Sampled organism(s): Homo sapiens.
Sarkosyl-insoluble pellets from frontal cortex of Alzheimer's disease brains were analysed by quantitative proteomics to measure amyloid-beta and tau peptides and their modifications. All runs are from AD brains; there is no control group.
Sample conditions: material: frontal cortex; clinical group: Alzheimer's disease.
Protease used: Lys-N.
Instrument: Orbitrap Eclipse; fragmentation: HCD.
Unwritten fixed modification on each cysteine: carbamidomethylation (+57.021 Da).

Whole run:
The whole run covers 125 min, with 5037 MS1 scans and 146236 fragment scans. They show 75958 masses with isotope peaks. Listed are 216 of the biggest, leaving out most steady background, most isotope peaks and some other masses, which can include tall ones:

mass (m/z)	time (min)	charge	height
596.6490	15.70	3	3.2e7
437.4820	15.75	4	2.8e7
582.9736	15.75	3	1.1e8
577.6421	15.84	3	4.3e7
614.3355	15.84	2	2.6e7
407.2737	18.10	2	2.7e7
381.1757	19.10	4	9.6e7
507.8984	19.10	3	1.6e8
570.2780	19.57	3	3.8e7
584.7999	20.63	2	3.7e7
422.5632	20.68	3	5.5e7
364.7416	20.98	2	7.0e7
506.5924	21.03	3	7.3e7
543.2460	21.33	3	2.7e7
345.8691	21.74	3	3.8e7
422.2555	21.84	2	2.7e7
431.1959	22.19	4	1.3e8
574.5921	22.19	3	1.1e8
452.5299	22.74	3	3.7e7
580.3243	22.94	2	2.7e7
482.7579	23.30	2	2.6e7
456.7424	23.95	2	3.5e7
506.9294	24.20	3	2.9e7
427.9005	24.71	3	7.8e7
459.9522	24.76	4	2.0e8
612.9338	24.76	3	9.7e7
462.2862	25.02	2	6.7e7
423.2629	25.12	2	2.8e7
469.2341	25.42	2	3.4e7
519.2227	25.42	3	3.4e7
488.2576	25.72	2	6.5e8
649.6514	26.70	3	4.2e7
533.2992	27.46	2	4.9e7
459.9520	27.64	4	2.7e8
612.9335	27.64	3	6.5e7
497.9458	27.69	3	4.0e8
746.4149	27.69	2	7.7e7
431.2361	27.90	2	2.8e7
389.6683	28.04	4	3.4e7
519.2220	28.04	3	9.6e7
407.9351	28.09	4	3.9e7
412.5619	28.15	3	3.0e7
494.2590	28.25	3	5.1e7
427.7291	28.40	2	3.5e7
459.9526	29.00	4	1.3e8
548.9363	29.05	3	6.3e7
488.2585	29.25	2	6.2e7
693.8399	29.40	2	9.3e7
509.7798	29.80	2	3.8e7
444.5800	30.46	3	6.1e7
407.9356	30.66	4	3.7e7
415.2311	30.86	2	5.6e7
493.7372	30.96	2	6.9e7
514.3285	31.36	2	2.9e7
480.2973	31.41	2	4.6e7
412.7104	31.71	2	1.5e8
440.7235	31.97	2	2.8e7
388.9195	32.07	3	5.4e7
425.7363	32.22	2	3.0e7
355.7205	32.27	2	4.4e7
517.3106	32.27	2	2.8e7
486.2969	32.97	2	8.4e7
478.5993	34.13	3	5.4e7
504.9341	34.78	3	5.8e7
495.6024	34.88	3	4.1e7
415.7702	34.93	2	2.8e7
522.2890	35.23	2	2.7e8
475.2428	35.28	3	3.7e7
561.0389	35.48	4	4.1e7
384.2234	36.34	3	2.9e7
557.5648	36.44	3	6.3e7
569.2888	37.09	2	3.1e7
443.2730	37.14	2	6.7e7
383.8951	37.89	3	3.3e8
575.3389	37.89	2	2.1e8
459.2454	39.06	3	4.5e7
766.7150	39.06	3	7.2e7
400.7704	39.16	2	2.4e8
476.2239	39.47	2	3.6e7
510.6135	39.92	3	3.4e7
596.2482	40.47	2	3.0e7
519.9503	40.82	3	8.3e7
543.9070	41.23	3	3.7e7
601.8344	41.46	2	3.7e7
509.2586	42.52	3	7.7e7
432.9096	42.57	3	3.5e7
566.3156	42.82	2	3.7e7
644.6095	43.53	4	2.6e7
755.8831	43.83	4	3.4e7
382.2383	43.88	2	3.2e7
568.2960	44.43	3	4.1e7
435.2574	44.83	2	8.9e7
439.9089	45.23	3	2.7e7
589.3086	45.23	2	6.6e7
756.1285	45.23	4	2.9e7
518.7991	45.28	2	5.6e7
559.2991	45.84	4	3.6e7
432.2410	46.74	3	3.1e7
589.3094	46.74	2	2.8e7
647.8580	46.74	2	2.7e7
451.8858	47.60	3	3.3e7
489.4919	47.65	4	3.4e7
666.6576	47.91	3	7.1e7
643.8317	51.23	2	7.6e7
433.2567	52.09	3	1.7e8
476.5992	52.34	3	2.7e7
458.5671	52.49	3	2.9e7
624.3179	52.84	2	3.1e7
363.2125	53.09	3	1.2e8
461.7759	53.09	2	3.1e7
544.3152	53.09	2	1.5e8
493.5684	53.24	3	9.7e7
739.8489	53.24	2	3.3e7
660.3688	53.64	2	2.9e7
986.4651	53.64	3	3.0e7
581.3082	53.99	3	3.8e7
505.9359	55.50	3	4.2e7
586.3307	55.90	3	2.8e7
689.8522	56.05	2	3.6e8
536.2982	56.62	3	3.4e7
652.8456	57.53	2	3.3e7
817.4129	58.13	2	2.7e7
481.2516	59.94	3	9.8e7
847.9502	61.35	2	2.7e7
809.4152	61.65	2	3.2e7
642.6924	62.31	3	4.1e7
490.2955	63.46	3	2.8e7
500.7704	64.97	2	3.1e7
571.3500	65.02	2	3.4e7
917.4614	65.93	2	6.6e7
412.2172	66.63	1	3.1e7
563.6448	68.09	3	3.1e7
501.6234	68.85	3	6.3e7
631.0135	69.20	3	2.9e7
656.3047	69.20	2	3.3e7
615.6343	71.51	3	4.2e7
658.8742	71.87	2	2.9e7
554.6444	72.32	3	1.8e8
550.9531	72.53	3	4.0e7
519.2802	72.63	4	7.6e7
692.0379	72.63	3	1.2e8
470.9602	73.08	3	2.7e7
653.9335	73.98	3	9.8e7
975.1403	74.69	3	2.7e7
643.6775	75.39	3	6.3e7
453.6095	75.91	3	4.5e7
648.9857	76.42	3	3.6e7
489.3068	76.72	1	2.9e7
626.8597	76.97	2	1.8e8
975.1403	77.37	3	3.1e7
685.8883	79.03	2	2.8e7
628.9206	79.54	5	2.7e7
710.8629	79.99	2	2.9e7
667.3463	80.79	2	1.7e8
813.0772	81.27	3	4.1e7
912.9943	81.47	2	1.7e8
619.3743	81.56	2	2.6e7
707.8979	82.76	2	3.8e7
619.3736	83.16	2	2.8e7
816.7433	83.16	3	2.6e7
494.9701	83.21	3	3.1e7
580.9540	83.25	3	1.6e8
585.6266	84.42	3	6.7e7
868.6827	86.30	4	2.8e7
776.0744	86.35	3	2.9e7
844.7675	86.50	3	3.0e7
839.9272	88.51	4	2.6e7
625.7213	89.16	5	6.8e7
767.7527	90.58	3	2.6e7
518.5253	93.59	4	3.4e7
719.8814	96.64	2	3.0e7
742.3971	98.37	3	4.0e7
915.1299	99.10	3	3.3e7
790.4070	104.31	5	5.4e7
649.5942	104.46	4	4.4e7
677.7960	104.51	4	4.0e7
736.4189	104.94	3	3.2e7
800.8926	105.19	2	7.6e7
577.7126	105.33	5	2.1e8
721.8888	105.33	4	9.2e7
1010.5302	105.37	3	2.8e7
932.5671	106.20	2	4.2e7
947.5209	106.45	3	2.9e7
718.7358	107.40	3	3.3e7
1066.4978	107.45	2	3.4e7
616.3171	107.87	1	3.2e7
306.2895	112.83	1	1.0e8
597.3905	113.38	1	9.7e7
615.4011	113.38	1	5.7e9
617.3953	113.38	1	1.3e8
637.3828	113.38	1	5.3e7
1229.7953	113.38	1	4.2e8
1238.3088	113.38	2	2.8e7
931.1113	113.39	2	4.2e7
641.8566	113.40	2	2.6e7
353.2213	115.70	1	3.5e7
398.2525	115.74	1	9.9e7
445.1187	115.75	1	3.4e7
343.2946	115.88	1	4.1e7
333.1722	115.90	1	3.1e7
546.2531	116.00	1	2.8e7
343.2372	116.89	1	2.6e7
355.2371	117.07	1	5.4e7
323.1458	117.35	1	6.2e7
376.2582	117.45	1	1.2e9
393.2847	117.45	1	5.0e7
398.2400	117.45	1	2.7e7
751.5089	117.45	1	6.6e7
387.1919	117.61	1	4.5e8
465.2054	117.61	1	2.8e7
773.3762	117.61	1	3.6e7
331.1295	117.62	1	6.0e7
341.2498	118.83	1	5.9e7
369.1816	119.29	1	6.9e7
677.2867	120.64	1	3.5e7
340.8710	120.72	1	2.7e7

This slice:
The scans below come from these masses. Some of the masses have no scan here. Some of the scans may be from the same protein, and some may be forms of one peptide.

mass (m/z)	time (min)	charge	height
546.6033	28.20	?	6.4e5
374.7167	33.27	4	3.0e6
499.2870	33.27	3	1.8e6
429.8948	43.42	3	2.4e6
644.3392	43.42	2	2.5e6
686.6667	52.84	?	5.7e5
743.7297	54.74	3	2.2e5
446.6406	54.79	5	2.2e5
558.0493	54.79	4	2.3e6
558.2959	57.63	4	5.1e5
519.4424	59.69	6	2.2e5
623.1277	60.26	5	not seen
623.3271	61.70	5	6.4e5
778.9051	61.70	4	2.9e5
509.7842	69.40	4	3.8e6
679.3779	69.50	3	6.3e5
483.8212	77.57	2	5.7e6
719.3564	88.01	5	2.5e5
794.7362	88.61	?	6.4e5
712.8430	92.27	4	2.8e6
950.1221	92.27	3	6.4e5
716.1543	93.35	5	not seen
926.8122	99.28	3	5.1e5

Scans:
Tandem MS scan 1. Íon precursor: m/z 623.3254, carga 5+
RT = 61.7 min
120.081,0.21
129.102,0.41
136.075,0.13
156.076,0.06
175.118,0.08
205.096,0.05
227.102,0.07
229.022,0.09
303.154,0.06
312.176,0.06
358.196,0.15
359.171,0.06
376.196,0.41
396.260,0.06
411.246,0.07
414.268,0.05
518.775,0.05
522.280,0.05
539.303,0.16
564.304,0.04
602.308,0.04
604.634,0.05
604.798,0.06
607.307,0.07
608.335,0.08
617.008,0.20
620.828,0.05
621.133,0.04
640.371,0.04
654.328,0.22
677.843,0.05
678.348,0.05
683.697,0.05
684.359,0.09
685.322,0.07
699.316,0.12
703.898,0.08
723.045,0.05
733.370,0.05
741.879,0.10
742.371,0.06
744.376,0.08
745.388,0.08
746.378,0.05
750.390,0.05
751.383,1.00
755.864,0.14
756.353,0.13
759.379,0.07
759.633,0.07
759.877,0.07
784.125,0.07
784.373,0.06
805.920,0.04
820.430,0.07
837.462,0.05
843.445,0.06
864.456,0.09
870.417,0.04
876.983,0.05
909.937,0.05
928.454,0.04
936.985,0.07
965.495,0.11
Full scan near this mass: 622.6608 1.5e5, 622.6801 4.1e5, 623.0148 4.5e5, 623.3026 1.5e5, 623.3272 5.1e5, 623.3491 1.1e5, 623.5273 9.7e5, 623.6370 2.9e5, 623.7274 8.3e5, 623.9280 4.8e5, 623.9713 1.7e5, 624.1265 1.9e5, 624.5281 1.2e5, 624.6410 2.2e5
Peak identities:
- 175.12: y1 +R
- 312.18: y2 +H
- 411.25: y3 +V
- 539.30: y4 +Q
- 654.33: y5 +N[Deamidated]
- 751.38: y6 +P
- 376.20: y6++
- 864.46: y7 +L
- 518.78: y9++ +AT
- 620.83: y11++ +GF
- 414.27: b4
- 640.37: b6 +PE
- 677.84: b12++
- 805.92: b14++ +KQ
- 936.99: b16++ +YV
- 965.50: b17++ +G
- 750.39: b20+++ +FAT
- 820.43: b22+++ +LP
- 522.28: y4-NH3
- 396.26: b4-H2O
- 733.37: b13-NH3++
- 205.10: GF internal
- 227.10: PE internal
- 120.08: imm(F)
- 136.08: imm(Y)
- 678.35: b12++ 13C
Peptide: KLATPEDKQDIDKQYVGFATLPN[Deamidated]QVHR
Confidence: 0.98
Not ruled out: none
Protein: Septin-5 (SEPTIN5, Q99719)

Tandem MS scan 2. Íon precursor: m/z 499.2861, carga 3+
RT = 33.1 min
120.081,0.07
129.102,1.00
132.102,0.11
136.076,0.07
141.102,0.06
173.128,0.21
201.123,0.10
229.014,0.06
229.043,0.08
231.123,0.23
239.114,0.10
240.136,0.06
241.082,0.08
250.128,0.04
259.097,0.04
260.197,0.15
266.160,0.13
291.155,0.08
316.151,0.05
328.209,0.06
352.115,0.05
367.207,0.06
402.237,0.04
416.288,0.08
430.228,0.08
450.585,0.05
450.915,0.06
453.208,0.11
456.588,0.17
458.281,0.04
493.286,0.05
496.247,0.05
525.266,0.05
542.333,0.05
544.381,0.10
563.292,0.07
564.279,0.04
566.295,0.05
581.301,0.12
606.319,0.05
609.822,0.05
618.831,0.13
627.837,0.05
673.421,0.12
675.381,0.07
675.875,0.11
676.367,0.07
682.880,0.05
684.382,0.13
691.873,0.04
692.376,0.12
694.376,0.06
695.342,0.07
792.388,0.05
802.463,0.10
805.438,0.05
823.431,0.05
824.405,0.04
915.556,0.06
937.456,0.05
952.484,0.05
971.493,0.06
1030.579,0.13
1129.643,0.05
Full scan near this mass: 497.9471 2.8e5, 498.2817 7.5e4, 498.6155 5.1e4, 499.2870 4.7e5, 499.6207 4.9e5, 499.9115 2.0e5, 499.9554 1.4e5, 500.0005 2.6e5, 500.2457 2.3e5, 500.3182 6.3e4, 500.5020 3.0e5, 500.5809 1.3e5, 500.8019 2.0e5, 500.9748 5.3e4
Peak identities:
- 132.10: y1 +L
- 260.20: y2 +K
- 416.29: y4 +GV
- 544.38: y5 +K
- 673.42: y6 +E
- 802.46: y7 +E
- 915.56: y8 +I
- 458.28: y8++
- 1030.58: y9 +D
- 1129.64: y10 +V
- 684.38: y12++ +HT
- 456.59: y12+++
- 266.16: b2 +KH
- 367.21: b3 +T
- 581.30: b5 +VD
- 291.16: b5++
- 694.38: b6 +I
- 823.43: b7 +E
- 952.48: b8 +E
- 618.83: b11++ +KGV
- 682.88: b12++ +K
- 328.21: y6-H2O++
- 675.38: y12-H2O++
- 675.88: y12-NH3++
- 563.29: b5-H2O
- 564.28: b5-NH3
- 676.37: b6-H2O
- 609.82: b11-H2O++
- 493.29: p-H2O+++
- 316.15: TVD internal
- 453.21: HTVD internal
Peptide: KHTVDIEEKGVKL
Confidence: 0.99
Not ruled out: none
Protein: Septin-5 (SEPTIN5, Q99719)

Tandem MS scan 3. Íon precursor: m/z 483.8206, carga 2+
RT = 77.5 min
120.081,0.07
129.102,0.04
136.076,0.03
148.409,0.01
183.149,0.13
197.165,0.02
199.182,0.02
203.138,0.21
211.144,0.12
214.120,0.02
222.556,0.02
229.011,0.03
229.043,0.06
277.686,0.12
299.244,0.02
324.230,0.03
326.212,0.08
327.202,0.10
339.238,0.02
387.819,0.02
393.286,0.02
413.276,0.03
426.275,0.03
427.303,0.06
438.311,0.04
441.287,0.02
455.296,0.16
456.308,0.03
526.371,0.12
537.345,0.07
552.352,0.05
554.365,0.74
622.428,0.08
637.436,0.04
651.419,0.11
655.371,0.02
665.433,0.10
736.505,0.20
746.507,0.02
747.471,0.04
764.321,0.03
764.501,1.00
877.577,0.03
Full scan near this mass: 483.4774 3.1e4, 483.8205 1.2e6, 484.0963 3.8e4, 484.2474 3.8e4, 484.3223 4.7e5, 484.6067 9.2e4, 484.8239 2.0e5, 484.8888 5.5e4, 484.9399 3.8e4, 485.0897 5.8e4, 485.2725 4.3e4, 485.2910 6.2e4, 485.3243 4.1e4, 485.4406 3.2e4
Peak identities:
- 203.14: y2 +IA
- 413.28: y4 +PL
- 455.30: b4
- 554.37: b5 +V
- 277.69: b5++
- 651.42: b6 +P
- 326.21: b6++
- 764.50: b7 +L
- 877.58: b8 +I
- 211.14: b2-NH3
- 747.47: b7-NH3
- 427.30: a4
- 526.37: a5
- 736.51: a7
- 214.12: VN internal
- 324.23: PLI internal
- 327.20: VNI internal
Peptide: KVNIVPLIA
Confidence: 0.99
Not ruled out: none
Protein: Septin-5 (SEPTIN5, Q99719)

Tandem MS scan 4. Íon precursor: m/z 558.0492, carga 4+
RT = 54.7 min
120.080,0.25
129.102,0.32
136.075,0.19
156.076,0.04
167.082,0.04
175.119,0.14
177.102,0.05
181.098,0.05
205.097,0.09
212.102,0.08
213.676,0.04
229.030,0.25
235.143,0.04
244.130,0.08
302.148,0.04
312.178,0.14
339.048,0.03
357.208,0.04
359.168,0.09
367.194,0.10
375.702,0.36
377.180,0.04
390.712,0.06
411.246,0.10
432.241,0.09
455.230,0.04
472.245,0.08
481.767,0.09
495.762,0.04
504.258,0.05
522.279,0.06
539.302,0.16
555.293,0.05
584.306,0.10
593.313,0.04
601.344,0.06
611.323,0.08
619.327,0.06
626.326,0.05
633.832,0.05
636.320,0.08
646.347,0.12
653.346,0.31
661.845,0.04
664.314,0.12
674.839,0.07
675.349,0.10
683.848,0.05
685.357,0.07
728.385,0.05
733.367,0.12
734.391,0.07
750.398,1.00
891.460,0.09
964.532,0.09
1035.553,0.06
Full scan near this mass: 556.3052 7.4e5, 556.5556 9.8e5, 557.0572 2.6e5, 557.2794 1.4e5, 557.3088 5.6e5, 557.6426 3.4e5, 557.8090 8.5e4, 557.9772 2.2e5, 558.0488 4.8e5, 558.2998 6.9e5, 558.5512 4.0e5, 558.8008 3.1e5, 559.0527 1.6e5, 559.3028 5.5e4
Peak identities:
- 175.12: y1 +R
- 312.18: y2 +H
- 411.25: y3 +V
- 539.30: y4 +Q
- 653.35: y5 +N
- 750.40: y6 +P
- 375.70: y6++
- 432.24: y7++ +L
- 964.53: y8 +T
- 1035.55: y9 +A
- 244.13: b2 +KD
- 357.21: b3 +I
- 472.25: b4 +D
- 728.39: b6 +KQ
- 891.46: b7 +Y
- 495.76: b8++ +V
- 683.85: b12++
- 522.28: y4-NH3
- 636.32: y5-NH3
- 733.37: y6-NH3
- 367.19: y6-NH3++
- 611.32: y11-H2O++
- 674.84: b12-H2O++
- 675.35: b12-NH3++
- 177.10: GF-CO internal
- 205.10: GF internal
- 212.10: PN internal
- 377.18: GFAT internal
- 120.08: imm(F)
- 136.08: imm(Y)
Peptide: KDIDKQYVGFATLPNQVHR
Confidence: 0.99
Not ruled out: none
Protein: a variant or close relative of Septin-5 (SEPTIN5, Q99719)

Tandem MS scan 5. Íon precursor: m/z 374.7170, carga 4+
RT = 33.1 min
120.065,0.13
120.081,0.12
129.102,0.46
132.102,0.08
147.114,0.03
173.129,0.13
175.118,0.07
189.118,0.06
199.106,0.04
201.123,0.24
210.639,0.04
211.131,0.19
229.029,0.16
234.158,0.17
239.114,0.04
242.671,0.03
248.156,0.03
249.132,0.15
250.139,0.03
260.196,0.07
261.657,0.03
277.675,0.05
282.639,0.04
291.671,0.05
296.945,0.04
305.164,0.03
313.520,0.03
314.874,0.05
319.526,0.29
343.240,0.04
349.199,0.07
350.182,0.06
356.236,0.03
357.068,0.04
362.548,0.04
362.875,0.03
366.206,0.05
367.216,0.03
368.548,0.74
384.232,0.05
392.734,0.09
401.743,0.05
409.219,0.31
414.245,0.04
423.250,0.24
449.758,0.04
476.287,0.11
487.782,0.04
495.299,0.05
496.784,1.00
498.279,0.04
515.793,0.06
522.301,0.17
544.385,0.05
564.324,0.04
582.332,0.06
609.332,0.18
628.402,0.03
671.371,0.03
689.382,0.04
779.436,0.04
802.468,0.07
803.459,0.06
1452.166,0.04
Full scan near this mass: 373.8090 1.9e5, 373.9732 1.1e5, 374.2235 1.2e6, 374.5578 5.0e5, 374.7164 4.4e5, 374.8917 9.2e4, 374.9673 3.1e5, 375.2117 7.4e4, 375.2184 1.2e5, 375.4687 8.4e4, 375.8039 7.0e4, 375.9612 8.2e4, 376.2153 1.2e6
Same neutral mass as scan 2, in a different charge state and at about the same time. Recurring here: that scan's b3, y1, y2, y5 and y7.
Peak identities:
- 132.10: y1 +L
- 260.20: y2 +K
- 544.39: y5 +KGV
- 802.47: y7 +EE
- 401.74: y7++
- 515.79: y9++ +DI
- 367.22: b3 +KHT
- 392.73: y7-H2O++
- 449.76: y8-NH3++
- 249.13: b2-NH3
- 349.20: b3-H2O
- 350.18: b3-NH3
- 282.64: b5-NH3++
Peptide: KHTVDIEEKGVKL
Confidence: 0.90
Not ruled out: none
Protein: Septin-5 (SEPTIN5, Q99719)

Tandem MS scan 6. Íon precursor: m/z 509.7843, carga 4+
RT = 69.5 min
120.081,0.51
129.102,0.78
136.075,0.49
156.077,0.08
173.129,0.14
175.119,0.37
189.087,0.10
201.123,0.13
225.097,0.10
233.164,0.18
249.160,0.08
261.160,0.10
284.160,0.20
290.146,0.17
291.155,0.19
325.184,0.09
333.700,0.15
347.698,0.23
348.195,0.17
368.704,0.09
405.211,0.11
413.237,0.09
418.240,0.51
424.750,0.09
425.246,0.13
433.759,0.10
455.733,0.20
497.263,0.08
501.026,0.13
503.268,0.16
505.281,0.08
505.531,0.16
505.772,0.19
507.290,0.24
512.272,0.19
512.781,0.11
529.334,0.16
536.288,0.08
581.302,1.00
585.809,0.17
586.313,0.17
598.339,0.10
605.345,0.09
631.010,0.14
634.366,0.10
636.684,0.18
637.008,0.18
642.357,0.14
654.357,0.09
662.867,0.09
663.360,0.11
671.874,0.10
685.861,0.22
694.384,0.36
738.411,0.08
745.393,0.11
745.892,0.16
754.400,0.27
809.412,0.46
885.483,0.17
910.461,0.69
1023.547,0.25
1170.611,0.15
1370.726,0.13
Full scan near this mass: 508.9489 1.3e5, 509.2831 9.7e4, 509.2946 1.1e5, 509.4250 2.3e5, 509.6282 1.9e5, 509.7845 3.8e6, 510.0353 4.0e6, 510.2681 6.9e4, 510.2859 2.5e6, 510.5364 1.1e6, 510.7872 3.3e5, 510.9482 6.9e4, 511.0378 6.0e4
Peak identities:
- 175.12: y1 +R
- 290.15: y2 +D
- 418.24: y3 +K
- 581.30: y4 +Y
- 291.16: y4++
- 694.38: y5 +L
- 347.70: y5++
- 809.41: y6 +D
- 405.21: y6++
- 910.46: y7 +T
- 455.73: y7++
- 1023.55: y8 +L
- 512.27: y8++
- 1170.61: y9 +F
- 585.81: y9++
- 642.36: y10++ +L
- 1370.73: y11 +S
- 685.86: y11++
- 754.40: y12++ +H
- 503.27: y12+++
- 536.29: y13+++ +V
- 636.68: y16+++ +STL
- 529.33: b5
- 333.70: b6++ +H
- 433.76: b8++ +SL
- 507.29: b9++ +F
- 671.87: b12++ +LTD
- 745.39: y12-H2O++
- 745.89: y12-NH3++
- 413.24: b4-NH3
- 325.18: b6-NH3++
- 368.70: b7-NH3++
- 424.75: b8-H2O++
- 425.25: b8-NH3++
- 605.35: b11-H2O++
- 662.87: b12-H2O++
- 663.36: b12-NH3++
- 505.28: p-H2O++++
- 505.53: p-NH3++++
- 173.13: SL-CO internal
- 189.09: ST internal
- 201.12: SL internal
- 225.10: HS internal
- 233.16: LF-CO internal
- 261.16: LF internal
- 120.08: imm(F)
- 136.08: imm(Y)
- 586.31: y9++ 13C
Peptide: KSTLVHSLFLTDLYKDR
Confidence: 0.99
Not ruled out: none
Protein: Septin-5 (SEPTIN5, Q99719)

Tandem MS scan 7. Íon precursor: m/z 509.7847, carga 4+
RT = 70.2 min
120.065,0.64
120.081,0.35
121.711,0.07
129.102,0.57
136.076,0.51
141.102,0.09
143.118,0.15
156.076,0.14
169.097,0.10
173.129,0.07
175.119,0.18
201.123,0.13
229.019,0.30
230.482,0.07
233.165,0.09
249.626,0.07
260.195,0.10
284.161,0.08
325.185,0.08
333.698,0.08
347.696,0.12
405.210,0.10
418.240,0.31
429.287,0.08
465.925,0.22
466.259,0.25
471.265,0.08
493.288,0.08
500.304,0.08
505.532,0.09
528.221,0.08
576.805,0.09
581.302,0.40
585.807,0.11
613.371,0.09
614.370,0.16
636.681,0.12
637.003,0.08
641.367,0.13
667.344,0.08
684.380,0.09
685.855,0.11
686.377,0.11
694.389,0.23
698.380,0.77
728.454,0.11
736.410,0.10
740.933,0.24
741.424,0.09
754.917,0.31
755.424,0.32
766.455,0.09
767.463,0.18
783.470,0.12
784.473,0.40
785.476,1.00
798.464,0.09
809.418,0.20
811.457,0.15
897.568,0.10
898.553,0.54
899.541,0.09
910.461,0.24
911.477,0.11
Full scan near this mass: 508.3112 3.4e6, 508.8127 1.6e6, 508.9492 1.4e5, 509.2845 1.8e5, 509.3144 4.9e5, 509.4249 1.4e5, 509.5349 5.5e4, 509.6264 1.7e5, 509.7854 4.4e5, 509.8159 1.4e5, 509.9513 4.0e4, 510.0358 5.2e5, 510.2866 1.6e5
Same precursor as scan 6. Recurring here: that scan's y4, y5, y5++, y6, y6++, y7, y9++ and y16+++.
Peak identities:
- 175.12: y1 +R
- 418.24: y3 +KD
- 581.30: y4 +Y
- 694.39: y5 +L
- 347.70: y5++
- 809.42: y6 +D
- 405.21: y6++
- 910.46: y7 +T
- 585.81: y9++ +FL
- 636.68: y16+++
- 333.70: b6++
- 614.37: b11++
- 576.81: y9-H2O++
- 325.19: b6-NH3++
- 736.41: b7-NH3
- 505.53: p-NH3++++
- 120.08: imm(F)
- 136.08: imm(Y)
Peptide: KSTLVHSLFLTDLYKDR
Confidence: 0.99
Not ruled out: none
Protein: Septin-5 (SEPTIN5, Q99719)

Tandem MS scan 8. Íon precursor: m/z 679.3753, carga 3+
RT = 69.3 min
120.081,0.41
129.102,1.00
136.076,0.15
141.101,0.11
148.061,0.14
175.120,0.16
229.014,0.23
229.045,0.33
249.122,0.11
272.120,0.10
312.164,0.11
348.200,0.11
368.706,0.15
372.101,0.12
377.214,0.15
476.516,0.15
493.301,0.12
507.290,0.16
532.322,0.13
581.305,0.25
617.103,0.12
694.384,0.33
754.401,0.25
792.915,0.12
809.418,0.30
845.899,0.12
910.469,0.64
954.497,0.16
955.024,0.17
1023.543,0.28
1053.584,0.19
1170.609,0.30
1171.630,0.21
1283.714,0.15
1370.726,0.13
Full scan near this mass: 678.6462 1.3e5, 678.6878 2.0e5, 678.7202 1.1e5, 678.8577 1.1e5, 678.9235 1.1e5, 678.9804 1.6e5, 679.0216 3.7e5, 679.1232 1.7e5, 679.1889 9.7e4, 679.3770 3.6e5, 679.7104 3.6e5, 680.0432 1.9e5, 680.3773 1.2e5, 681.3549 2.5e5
Same neutral mass as scan 6, in a different charge state and at about the same time. The peaks in common include scan 6's y4, y5, y6, y7, y8, y9, y11 and y12++.
Peak identities:
- 175.12: y1 +R
- 581.31: y4 +YKD
- 694.38: y5 +L
- 809.42: y6 +D
- 910.47: y7 +T
- 1023.54: y8 +L
- 1170.61: y9 +F
- 1283.71: y10 +L
- 1370.73: y11 +S
- 754.40: y12++ +H
- 954.50: y16++
- 377.21: b7++
- 507.29: b9++ +LF
- 368.71: b7-NH3++
- 120.08: imm(F)
- 136.08: imm(Y)
Peptide: KSTLVHSLFLTDLYKDR
Confidence: 0.99
Not ruled out: none
Protein: Septin-5 (SEPTIN5, Q99719)

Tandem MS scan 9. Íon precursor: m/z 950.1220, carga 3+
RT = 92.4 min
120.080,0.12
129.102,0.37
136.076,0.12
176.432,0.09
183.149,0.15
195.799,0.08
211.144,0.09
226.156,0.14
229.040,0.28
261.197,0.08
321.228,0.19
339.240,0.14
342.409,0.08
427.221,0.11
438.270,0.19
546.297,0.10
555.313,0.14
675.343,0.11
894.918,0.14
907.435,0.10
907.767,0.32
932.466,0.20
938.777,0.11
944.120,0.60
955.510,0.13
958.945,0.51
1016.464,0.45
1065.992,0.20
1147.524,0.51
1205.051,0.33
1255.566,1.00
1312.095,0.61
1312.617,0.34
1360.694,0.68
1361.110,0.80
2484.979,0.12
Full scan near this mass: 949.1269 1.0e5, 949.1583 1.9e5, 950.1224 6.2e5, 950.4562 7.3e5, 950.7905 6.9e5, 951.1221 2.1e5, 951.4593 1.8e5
Peak identities:
- 546.30: y5
- 675.34: y6 +E
- 894.92: y14++
- 958.95: y15++ +Q
- 1016.46: y16++ +D
- 1065.99: y17++ +V
- 1147.52: y18++ +Y
- 1205.05: y19++ +D
- 1255.57: y20++ +T
- 1312.10: y21++ +I
- 226.16: b2 +KP
- 339.24: b3 +I
- 555.31: b5 +TD
- 932.47: b8 +YVD
- 321.23: b3-H2O
- 944.12: p-H2O+++
- 183.15: PI-CO internal
- 211.14: PI internal
- 427.22: PITD internal
- 120.08: imm(F)
- 136.08: imm(Y)
Peptide: KPITDYVDQQFEQYFRDESGLNR
Confidence: 0.90
Not ruled out: none
Protein: Septin-5 (SEPTIN5, Q99719)

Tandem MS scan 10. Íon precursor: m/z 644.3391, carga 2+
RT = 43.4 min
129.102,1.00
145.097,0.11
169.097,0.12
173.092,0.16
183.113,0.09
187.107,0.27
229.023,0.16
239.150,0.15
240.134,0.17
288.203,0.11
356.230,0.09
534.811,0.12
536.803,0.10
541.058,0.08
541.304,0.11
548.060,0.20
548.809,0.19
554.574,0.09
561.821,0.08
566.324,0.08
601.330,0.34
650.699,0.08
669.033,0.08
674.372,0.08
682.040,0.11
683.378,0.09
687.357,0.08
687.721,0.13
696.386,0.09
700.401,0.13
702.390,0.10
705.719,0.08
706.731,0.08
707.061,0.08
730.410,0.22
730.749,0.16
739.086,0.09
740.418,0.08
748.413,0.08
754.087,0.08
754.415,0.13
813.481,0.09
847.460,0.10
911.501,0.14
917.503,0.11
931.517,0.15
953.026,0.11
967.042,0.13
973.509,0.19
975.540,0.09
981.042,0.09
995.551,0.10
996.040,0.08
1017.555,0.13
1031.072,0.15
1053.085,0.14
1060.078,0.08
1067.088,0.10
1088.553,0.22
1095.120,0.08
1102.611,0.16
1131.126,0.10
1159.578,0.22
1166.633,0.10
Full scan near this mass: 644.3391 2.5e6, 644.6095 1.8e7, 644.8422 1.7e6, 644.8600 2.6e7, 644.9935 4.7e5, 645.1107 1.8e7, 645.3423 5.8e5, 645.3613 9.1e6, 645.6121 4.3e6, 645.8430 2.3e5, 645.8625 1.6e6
Peak identities:
- 288.20: y2 +IR
- 601.33: y5 +PSE
- 700.40: y6 +V
- 813.48: y7 +L
- 973.51: y8 +C
- 1088.55: y9 +D
- 1159.58: y10 +A
- 687.36: b6
- 683.38: y6-NH3
- 183.11: b2-NH3
Peptide: KADCLVPSEIR
Confidence: 0.99
Not ruled out: none
Protein: Septin-5 (SEPTIN5, Q99719)

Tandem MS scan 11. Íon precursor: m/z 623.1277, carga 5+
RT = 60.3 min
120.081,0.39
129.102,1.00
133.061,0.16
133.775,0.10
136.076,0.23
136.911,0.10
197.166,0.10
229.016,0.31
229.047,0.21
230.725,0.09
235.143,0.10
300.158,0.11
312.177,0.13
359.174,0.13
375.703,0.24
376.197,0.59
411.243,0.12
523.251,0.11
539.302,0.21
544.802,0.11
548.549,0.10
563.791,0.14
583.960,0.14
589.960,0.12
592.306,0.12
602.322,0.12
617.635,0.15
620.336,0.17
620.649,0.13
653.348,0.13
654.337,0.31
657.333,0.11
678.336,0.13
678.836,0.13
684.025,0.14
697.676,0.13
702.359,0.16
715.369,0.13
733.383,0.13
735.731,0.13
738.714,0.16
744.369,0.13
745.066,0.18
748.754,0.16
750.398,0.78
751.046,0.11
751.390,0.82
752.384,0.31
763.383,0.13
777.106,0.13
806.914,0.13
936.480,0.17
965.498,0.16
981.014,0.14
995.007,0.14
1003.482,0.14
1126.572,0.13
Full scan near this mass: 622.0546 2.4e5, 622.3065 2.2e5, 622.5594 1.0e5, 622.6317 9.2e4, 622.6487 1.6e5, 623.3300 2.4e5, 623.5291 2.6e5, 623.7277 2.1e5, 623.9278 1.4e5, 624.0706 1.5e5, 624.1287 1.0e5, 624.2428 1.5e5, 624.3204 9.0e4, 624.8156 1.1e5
Compared with scan 1, this peptide measures about 0.99 Da lighter. The peaks in common include scan 1's b17++, y2, y3 and y4. Moved by the same mass, divided by the ion's charge: scan 1's y5 to 653.35, y6 to 750.40, y6++ to 375.70.
Peak identities:
- 312.18: y2 +HR
- 411.24: y3 +V
- 539.30: y4 +Q
- 653.35: y5 +N
- 750.40: y6 +P
- 375.70: y6++
- 751.39: y13++
- 1126.57: b10
- 563.79: b10++
- 376.20: b10+++
- 620.34: b11++ +I
- 965.50: b17++
- 733.38: y6-NH3
- 806.91: y14-NH3++
- 120.08: imm(F)
- 136.08: imm(Y)
Peptide: KLATPEDKQDIDKQYVGFATLPNQVHR
Confidence: 0.90
Not ruled out: none
Protein: Septin-5 (SEPTIN5, Q99719)

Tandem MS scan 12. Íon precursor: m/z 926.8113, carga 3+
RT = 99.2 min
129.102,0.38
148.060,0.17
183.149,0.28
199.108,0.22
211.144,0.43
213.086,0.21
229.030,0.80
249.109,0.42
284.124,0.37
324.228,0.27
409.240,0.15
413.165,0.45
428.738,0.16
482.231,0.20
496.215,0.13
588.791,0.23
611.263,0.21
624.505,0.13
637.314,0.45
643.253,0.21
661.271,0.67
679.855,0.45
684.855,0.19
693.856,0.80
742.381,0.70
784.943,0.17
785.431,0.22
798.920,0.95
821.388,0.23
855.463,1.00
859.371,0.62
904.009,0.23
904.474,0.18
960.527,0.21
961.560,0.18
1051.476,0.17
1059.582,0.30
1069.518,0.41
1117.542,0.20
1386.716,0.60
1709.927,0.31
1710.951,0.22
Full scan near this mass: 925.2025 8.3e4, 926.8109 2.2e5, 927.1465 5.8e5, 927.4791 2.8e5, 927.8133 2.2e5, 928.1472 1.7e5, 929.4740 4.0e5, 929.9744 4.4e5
Peak identities:
- 148.06: y1 +E
- 249.11: y2 +T
- 661.27: y6
- 859.37: y8 +PT
- 1069.52: y10 +PL
- 588.79: b10++
- 637.31: b11++ +P
- 1386.72: b12 +I
- 693.86: b12++
- 742.38: b13++ +P
- 798.92: b14++ +I
- 1709.93: b15 +L
- 855.46: b15++
- 904.01: b16++ +P
- 960.53: b17++ +L
- 1059.58: b19++ +PT
- 643.25: y6-H2O
- 1051.48: y10-H2O
- 684.86: b12-H2O++
- 183.15: PI-CO internal
- 199.11: PT internal
- 211.14: PI internal
- 213.09: PD internal
- 284.12: PDA internal
- 324.23: IPI internal
- 413.17: PDAE internal
- 611.26: PTPDAE internal
Peptide: KLTQDSRMESPIPILPLPTPDAETE
Confidence: 0.90
Not ruled out: none
Protein: Septin-5 (SEPTIN5, Q99719)

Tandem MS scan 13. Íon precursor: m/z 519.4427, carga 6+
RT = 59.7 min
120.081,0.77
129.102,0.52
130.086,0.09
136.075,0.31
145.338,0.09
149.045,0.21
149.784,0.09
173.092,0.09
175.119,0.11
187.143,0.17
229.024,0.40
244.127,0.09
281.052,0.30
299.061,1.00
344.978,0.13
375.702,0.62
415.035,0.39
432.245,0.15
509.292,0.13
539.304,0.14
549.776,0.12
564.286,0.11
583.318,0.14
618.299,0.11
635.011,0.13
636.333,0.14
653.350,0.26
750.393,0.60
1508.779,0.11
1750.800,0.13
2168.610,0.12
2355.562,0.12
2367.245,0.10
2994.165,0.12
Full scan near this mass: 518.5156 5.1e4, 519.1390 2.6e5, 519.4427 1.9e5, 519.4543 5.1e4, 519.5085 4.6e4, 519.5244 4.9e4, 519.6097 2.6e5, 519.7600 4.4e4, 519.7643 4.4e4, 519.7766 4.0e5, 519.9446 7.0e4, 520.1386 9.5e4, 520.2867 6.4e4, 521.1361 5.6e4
Same neutral mass as scan 11, at another charge. The peaks in common include scan 11's y4, y5, y6 and y6++.
Peak identities:
- 175.12: y1 +R
- 539.30: y4 +QVH
- 653.35: y5 +N
- 750.39: y6 +P
- 375.70: y6++
- 432.25: y7++ +L
- 636.33: y5-NH3
- 509.29: y9-H2O++
- 583.32: y10-NH3++
- 173.09: AT internal
- 244.13: DK internal
- 120.08: imm(F)
- 136.08: imm(Y)
Peptide: KLATPEDKQDIDKQYVGFATLPNQVHR
Confidence: 0.60
Not ruled out: none
Protein: Septin-5 (SEPTIN5, Q99719), if the peptide is right

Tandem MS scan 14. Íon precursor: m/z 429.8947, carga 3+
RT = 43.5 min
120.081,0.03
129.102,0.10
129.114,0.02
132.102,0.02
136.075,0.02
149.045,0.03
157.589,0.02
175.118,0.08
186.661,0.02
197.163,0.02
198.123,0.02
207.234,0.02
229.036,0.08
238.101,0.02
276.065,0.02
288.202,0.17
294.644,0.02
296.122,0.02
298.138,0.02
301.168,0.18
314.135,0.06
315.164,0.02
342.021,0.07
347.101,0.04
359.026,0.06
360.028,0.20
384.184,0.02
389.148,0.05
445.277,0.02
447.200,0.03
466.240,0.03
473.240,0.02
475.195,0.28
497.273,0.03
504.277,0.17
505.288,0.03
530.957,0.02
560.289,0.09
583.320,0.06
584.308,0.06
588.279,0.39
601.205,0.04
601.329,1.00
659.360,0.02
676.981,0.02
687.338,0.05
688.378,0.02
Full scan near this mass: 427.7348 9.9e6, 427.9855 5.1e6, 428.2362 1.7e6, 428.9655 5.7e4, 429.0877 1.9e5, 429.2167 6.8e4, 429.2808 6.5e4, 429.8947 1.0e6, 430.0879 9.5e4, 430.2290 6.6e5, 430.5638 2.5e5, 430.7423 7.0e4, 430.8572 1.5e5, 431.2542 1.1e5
Peak identities:
- 175.12: y1 +R
- 288.20: y2 +I
- 504.28: y4 +SE
- 601.33: y5 +P
- 301.17: y5++
- 315.16: b3 +KAD
- 475.20: b4 +C
- 238.10: b4++
- 588.28: b5 +L
- 294.64: b5++
- 583.32: y5-H2O
- 584.31: y5-NH3
- 298.14: b3-NH3
- 447.20: a4
- 276.07: DC internal
- 296.12: PSE-H2O internal
- 314.14: PSE internal
- 347.10: ADC internal
- 389.15: DCL internal
- 129.11: imm(R)
Peptide: KADCLVPSEIR
Confidence: 0.99
Not ruled out: none
Protein: Septin-5 (SEPTIN5, Q99719)

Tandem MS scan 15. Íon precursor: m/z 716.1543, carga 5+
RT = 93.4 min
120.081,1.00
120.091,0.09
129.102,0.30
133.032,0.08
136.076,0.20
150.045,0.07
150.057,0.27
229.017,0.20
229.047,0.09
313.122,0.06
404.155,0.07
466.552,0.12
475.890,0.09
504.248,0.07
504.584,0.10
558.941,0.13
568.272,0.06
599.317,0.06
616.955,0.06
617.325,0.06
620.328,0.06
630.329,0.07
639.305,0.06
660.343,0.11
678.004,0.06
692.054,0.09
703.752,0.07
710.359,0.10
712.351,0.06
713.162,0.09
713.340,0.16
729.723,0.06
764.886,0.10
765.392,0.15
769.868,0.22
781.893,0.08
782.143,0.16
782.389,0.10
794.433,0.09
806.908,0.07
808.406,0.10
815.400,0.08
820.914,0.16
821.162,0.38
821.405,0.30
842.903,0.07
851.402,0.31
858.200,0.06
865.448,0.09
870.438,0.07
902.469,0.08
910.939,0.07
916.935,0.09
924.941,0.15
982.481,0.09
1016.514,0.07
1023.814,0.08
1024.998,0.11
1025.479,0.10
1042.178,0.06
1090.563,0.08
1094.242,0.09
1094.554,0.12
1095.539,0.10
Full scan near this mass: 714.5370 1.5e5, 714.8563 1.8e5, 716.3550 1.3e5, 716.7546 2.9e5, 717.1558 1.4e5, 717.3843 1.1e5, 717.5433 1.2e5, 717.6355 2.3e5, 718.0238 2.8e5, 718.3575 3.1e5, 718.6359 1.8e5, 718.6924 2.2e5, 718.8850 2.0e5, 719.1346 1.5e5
Peak identities:
- 150.06: y1 +M
- 1090.56: y10
- 764.89: y14++
- 808.41: y15++ +S
- 599.32: b5
- 713.34: b11++
- 475.89: b11+++
- 769.87: b12++ +L
- 851.40: b13++ +Y
- 924.94: b14++ +F
- 616.96: b14+++
- 1025.00: b16++ +IS
- 1042.18: b26+++
- 902.47: y8-H2O
- 1016.51: y9-NH3
- 842.90: b13-NH3++
- 120.08: imm(F)
- 136.08: imm(Y)
- 765.39: y14++ 13C
Peptide: KNIQDNRVHCCLYFISPFGHGLRPVDVGFM
Confidence: 0.90
Not ruled out: none
Protein: Septin-5 (SEPTIN5, Q99719)

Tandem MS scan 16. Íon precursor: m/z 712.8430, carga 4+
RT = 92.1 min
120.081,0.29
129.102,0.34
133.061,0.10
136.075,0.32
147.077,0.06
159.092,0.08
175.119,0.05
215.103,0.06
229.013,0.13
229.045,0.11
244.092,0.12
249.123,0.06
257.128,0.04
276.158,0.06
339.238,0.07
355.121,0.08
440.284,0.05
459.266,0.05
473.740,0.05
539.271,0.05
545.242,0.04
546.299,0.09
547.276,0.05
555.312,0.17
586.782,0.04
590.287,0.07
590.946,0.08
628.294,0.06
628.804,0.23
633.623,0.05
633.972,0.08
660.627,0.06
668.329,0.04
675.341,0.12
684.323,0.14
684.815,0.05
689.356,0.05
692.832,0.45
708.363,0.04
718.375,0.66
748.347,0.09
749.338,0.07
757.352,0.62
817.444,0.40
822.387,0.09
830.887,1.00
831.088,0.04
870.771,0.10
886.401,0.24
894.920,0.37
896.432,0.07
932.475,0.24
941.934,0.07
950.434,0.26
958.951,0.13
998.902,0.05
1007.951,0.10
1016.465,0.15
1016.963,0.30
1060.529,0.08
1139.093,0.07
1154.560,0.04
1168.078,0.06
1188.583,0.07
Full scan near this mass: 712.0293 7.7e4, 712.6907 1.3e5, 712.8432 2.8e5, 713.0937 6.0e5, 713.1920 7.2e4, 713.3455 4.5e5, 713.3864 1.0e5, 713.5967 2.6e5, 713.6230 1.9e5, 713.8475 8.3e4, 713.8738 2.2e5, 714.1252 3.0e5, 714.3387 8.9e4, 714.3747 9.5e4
Same neutral mass as scan 9, at another charge and at about the same time. Shared peaks include scan 9's b3, b5, b8, y5, y6, y14++, y15++ and y16++.
Peak identities:
- 175.12: y1 +R
- 459.27: y4 +GLN
- 546.30: y5 +S
- 675.34: y6 +E
- 473.74: y8++ +RD
- 547.28: y9++ +F
- 628.80: y10++ +Y
- 692.83: y11++ +Q
- 757.35: y12++ +E
- 830.89: y13++ +F
- 894.92: y14++ +Q
- 958.95: y15++ +Q
- 1016.47: y16++ +D
- 339.24: b3 +KPI
- 440.28: b4 +T
- 555.31: b5 +D
- 718.38: b6 +Y
- 817.44: b7 +V
- 932.48: b8 +D
- 1060.53: b9 +Q
- 1188.58: b10 +Q
- 668.33: b11++ +F
- 684.32: y11-NH3++
- 748.35: y12-H2O++
- 822.39: y13-NH3++
- 886.40: y14-NH3++
- 950.43: y15-NH3++
- 1007.95: y16-NH3++
- 215.10: VD internal
- 244.09: DQ internal
- 120.08: imm(F)
- 136.08: imm(Y)
- 1016.96: y16++ 13C
Peptide: KPITDYVDQQFEQYFRDESGLNR
Confidence: 0.99
Not ruled out: none
Protein: Septin-5 (SEPTIN5, Q99719)

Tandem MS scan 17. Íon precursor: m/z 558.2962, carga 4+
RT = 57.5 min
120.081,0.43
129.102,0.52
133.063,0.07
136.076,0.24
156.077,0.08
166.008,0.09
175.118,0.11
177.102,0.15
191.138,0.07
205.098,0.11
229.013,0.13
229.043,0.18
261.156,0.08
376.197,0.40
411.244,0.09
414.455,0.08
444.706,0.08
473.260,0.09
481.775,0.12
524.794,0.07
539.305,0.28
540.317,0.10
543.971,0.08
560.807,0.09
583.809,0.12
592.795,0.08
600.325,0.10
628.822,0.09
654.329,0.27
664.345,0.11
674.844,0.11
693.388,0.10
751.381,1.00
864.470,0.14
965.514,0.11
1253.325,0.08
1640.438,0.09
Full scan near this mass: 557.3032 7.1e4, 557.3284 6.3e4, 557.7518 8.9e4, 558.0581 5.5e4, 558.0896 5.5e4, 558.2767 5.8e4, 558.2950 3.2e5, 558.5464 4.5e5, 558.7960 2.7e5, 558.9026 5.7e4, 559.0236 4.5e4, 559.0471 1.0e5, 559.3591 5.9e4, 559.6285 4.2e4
Against scan 4, the neutral mass is about 0.99 Da heavier. Shared peaks include scan 4's y1, y3 and y4. Moved by the same mass, divided by the ion's charge: scan 4's y5 to 654.33, y6 to 751.38, y6++ to 376.20, y8 to 965.51.
Peak identities:
- 175.12: y1 +R
- 411.24: y3 +VH
- 539.31: y4 +Q
- 654.33: y5 +N[Deamidated]
- 751.38: y6 +P
- 376.20: y6++
- 864.47: y7 +L
- 965.51: y8 +T
- 600.33: b5
- 583.81: y10-NH3++
- 674.84: b12-H2O++
- 177.10: GF-CO internal
- 205.10: GF internal
- 120.08: imm(F)
- 136.08: imm(Y)
Peptide: KDIDKQYVGFATLPN[Deamidated]QVHR
Confidence: 0.90
Not ruled out: none
Protein: a variant or close relative of Septin-5 (SEPTIN5, Q99719)

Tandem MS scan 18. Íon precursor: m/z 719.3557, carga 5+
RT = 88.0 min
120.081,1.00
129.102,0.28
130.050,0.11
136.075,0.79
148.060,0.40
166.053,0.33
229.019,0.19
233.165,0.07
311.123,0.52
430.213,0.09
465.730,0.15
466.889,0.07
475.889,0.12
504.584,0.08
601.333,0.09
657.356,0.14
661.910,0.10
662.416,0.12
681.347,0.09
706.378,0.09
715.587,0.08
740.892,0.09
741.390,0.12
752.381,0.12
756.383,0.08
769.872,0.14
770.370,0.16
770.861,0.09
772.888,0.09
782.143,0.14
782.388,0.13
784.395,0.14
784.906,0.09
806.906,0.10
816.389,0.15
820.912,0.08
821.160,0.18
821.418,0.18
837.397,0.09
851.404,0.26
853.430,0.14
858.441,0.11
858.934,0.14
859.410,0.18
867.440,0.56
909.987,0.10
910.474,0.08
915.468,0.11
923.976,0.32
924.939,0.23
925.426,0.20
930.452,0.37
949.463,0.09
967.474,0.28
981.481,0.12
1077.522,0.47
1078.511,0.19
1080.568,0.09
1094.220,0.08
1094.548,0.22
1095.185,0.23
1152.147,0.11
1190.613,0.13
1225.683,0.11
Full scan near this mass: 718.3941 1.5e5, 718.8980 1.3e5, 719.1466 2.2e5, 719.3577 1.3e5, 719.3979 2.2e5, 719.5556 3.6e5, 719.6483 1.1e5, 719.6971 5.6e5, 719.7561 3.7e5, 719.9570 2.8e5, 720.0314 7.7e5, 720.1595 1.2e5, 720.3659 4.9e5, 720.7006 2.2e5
Compared with scan 15, this peptide measures about 16.01 Da heavier. Shared peaks include that scan's b11+++, b12++, b13++ and b14++. Shifted by that mass, divided by the ion's charge: that scan's y14++ to 772.89.
Peak identities:
- 166.05: y1 +M[Oxidation]
- 772.89: y14++
- 475.89: b11+++
- 769.87: b12++ +L
- 851.40: b13++ +Y
- 924.94: b14++ +F
- 981.48: b15++ +I
- 1094.22: b28+++
- 740.89: y14-CH4SO++
- 120.08: imm(F)
- 136.08: imm(Y)
- 741.39: y14-CH4SO++ 13C
- 770.37: b12++ 13C
- 1094.55: b28+++ 13C
Peptide: KNIQDNRVHCCLYFISPFGHGLRPVDVGFM[Oxidation]
Confidence: 0.90
Not ruled out: none
Protein: Septin-5 (SEPTIN5, Q99719)
Probably co-isolated: KTASNVEEAFINTAKEIYE, charge 3, m/z 719.69; its peaks: y1 148.06, y2 311.12, b6 601.33, y5 681.35, y6 752.38, y7 853.43, b9 930.45, y8 967.47, b10 1077.52, y9 1080.57, b11 1190.61

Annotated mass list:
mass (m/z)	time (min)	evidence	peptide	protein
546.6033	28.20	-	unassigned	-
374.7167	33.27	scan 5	KHTVDIEEKGVKL	SEPTIN5
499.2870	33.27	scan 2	KHTVDIEEKGVKL	SEPTIN5
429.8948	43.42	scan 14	KADCLVPSEIR	SEPTIN5
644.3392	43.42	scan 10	KADCLVPSEIR	SEPTIN5
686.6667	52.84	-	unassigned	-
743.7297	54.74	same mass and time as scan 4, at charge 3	KDIDKQYVGFATLPNQVHR	a variant or close relative of SEPTIN5
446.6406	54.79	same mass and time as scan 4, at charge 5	KDIDKQYVGFATLPNQVHR	a variant or close relative of SEPTIN5
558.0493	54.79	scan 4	KDIDKQYVGFATLPNQVHR	a variant or close relative of SEPTIN5
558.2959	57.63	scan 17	KDIDKQYVGFATLPN[Deamidated]QVHR	a variant or close relative of SEPTIN5
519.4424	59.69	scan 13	KLATPEDKQDIDKQYVGFATLPNQVHR (uncertain)	SEPTIN5, if the peptide is right
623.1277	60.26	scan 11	KLATPEDKQDIDKQYVGFATLPNQVHR	SEPTIN5
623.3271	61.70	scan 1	KLATPEDKQDIDKQYVGFATLPN[Deamidated]QVHR	SEPTIN5
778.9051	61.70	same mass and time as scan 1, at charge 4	KLATPEDKQDIDKQYVGFATLPN[Deamidated]QVHR	SEPTIN5
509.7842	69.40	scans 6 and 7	KSTLVHSLFLTDLYKDR	SEPTIN5
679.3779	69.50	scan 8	KSTLVHSLFLTDLYKDR	SEPTIN5
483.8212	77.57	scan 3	KVNIVPLIA	SEPTIN5
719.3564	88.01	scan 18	KNIQDNRVHCCLYFISPFGHGLRPVDVGFM[Oxidation]	SEPTIN5
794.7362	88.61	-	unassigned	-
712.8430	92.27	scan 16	KPITDYVDQQFEQYFRDESGLNR	SEPTIN5
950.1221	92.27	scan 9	KPITDYVDQQFEQYFRDESGLNR	SEPTIN5
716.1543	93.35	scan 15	KNIQDNRVHCCLYFISPFGHGLRPVDVGFM	SEPTIN5
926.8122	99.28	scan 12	KLTQDSRMESPIPILPLPTPDAETE	SEPTIN5

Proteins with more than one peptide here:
- Scans 1, 2, 3, 4, 5, 6, 7, 8, 9, 10, 11, 12, 14, 15, 16, 17 and 18: 9 peptides of Septin-5 (SEPTIN5, Q99719) or of its close relatives. Scan 13 may belong here too.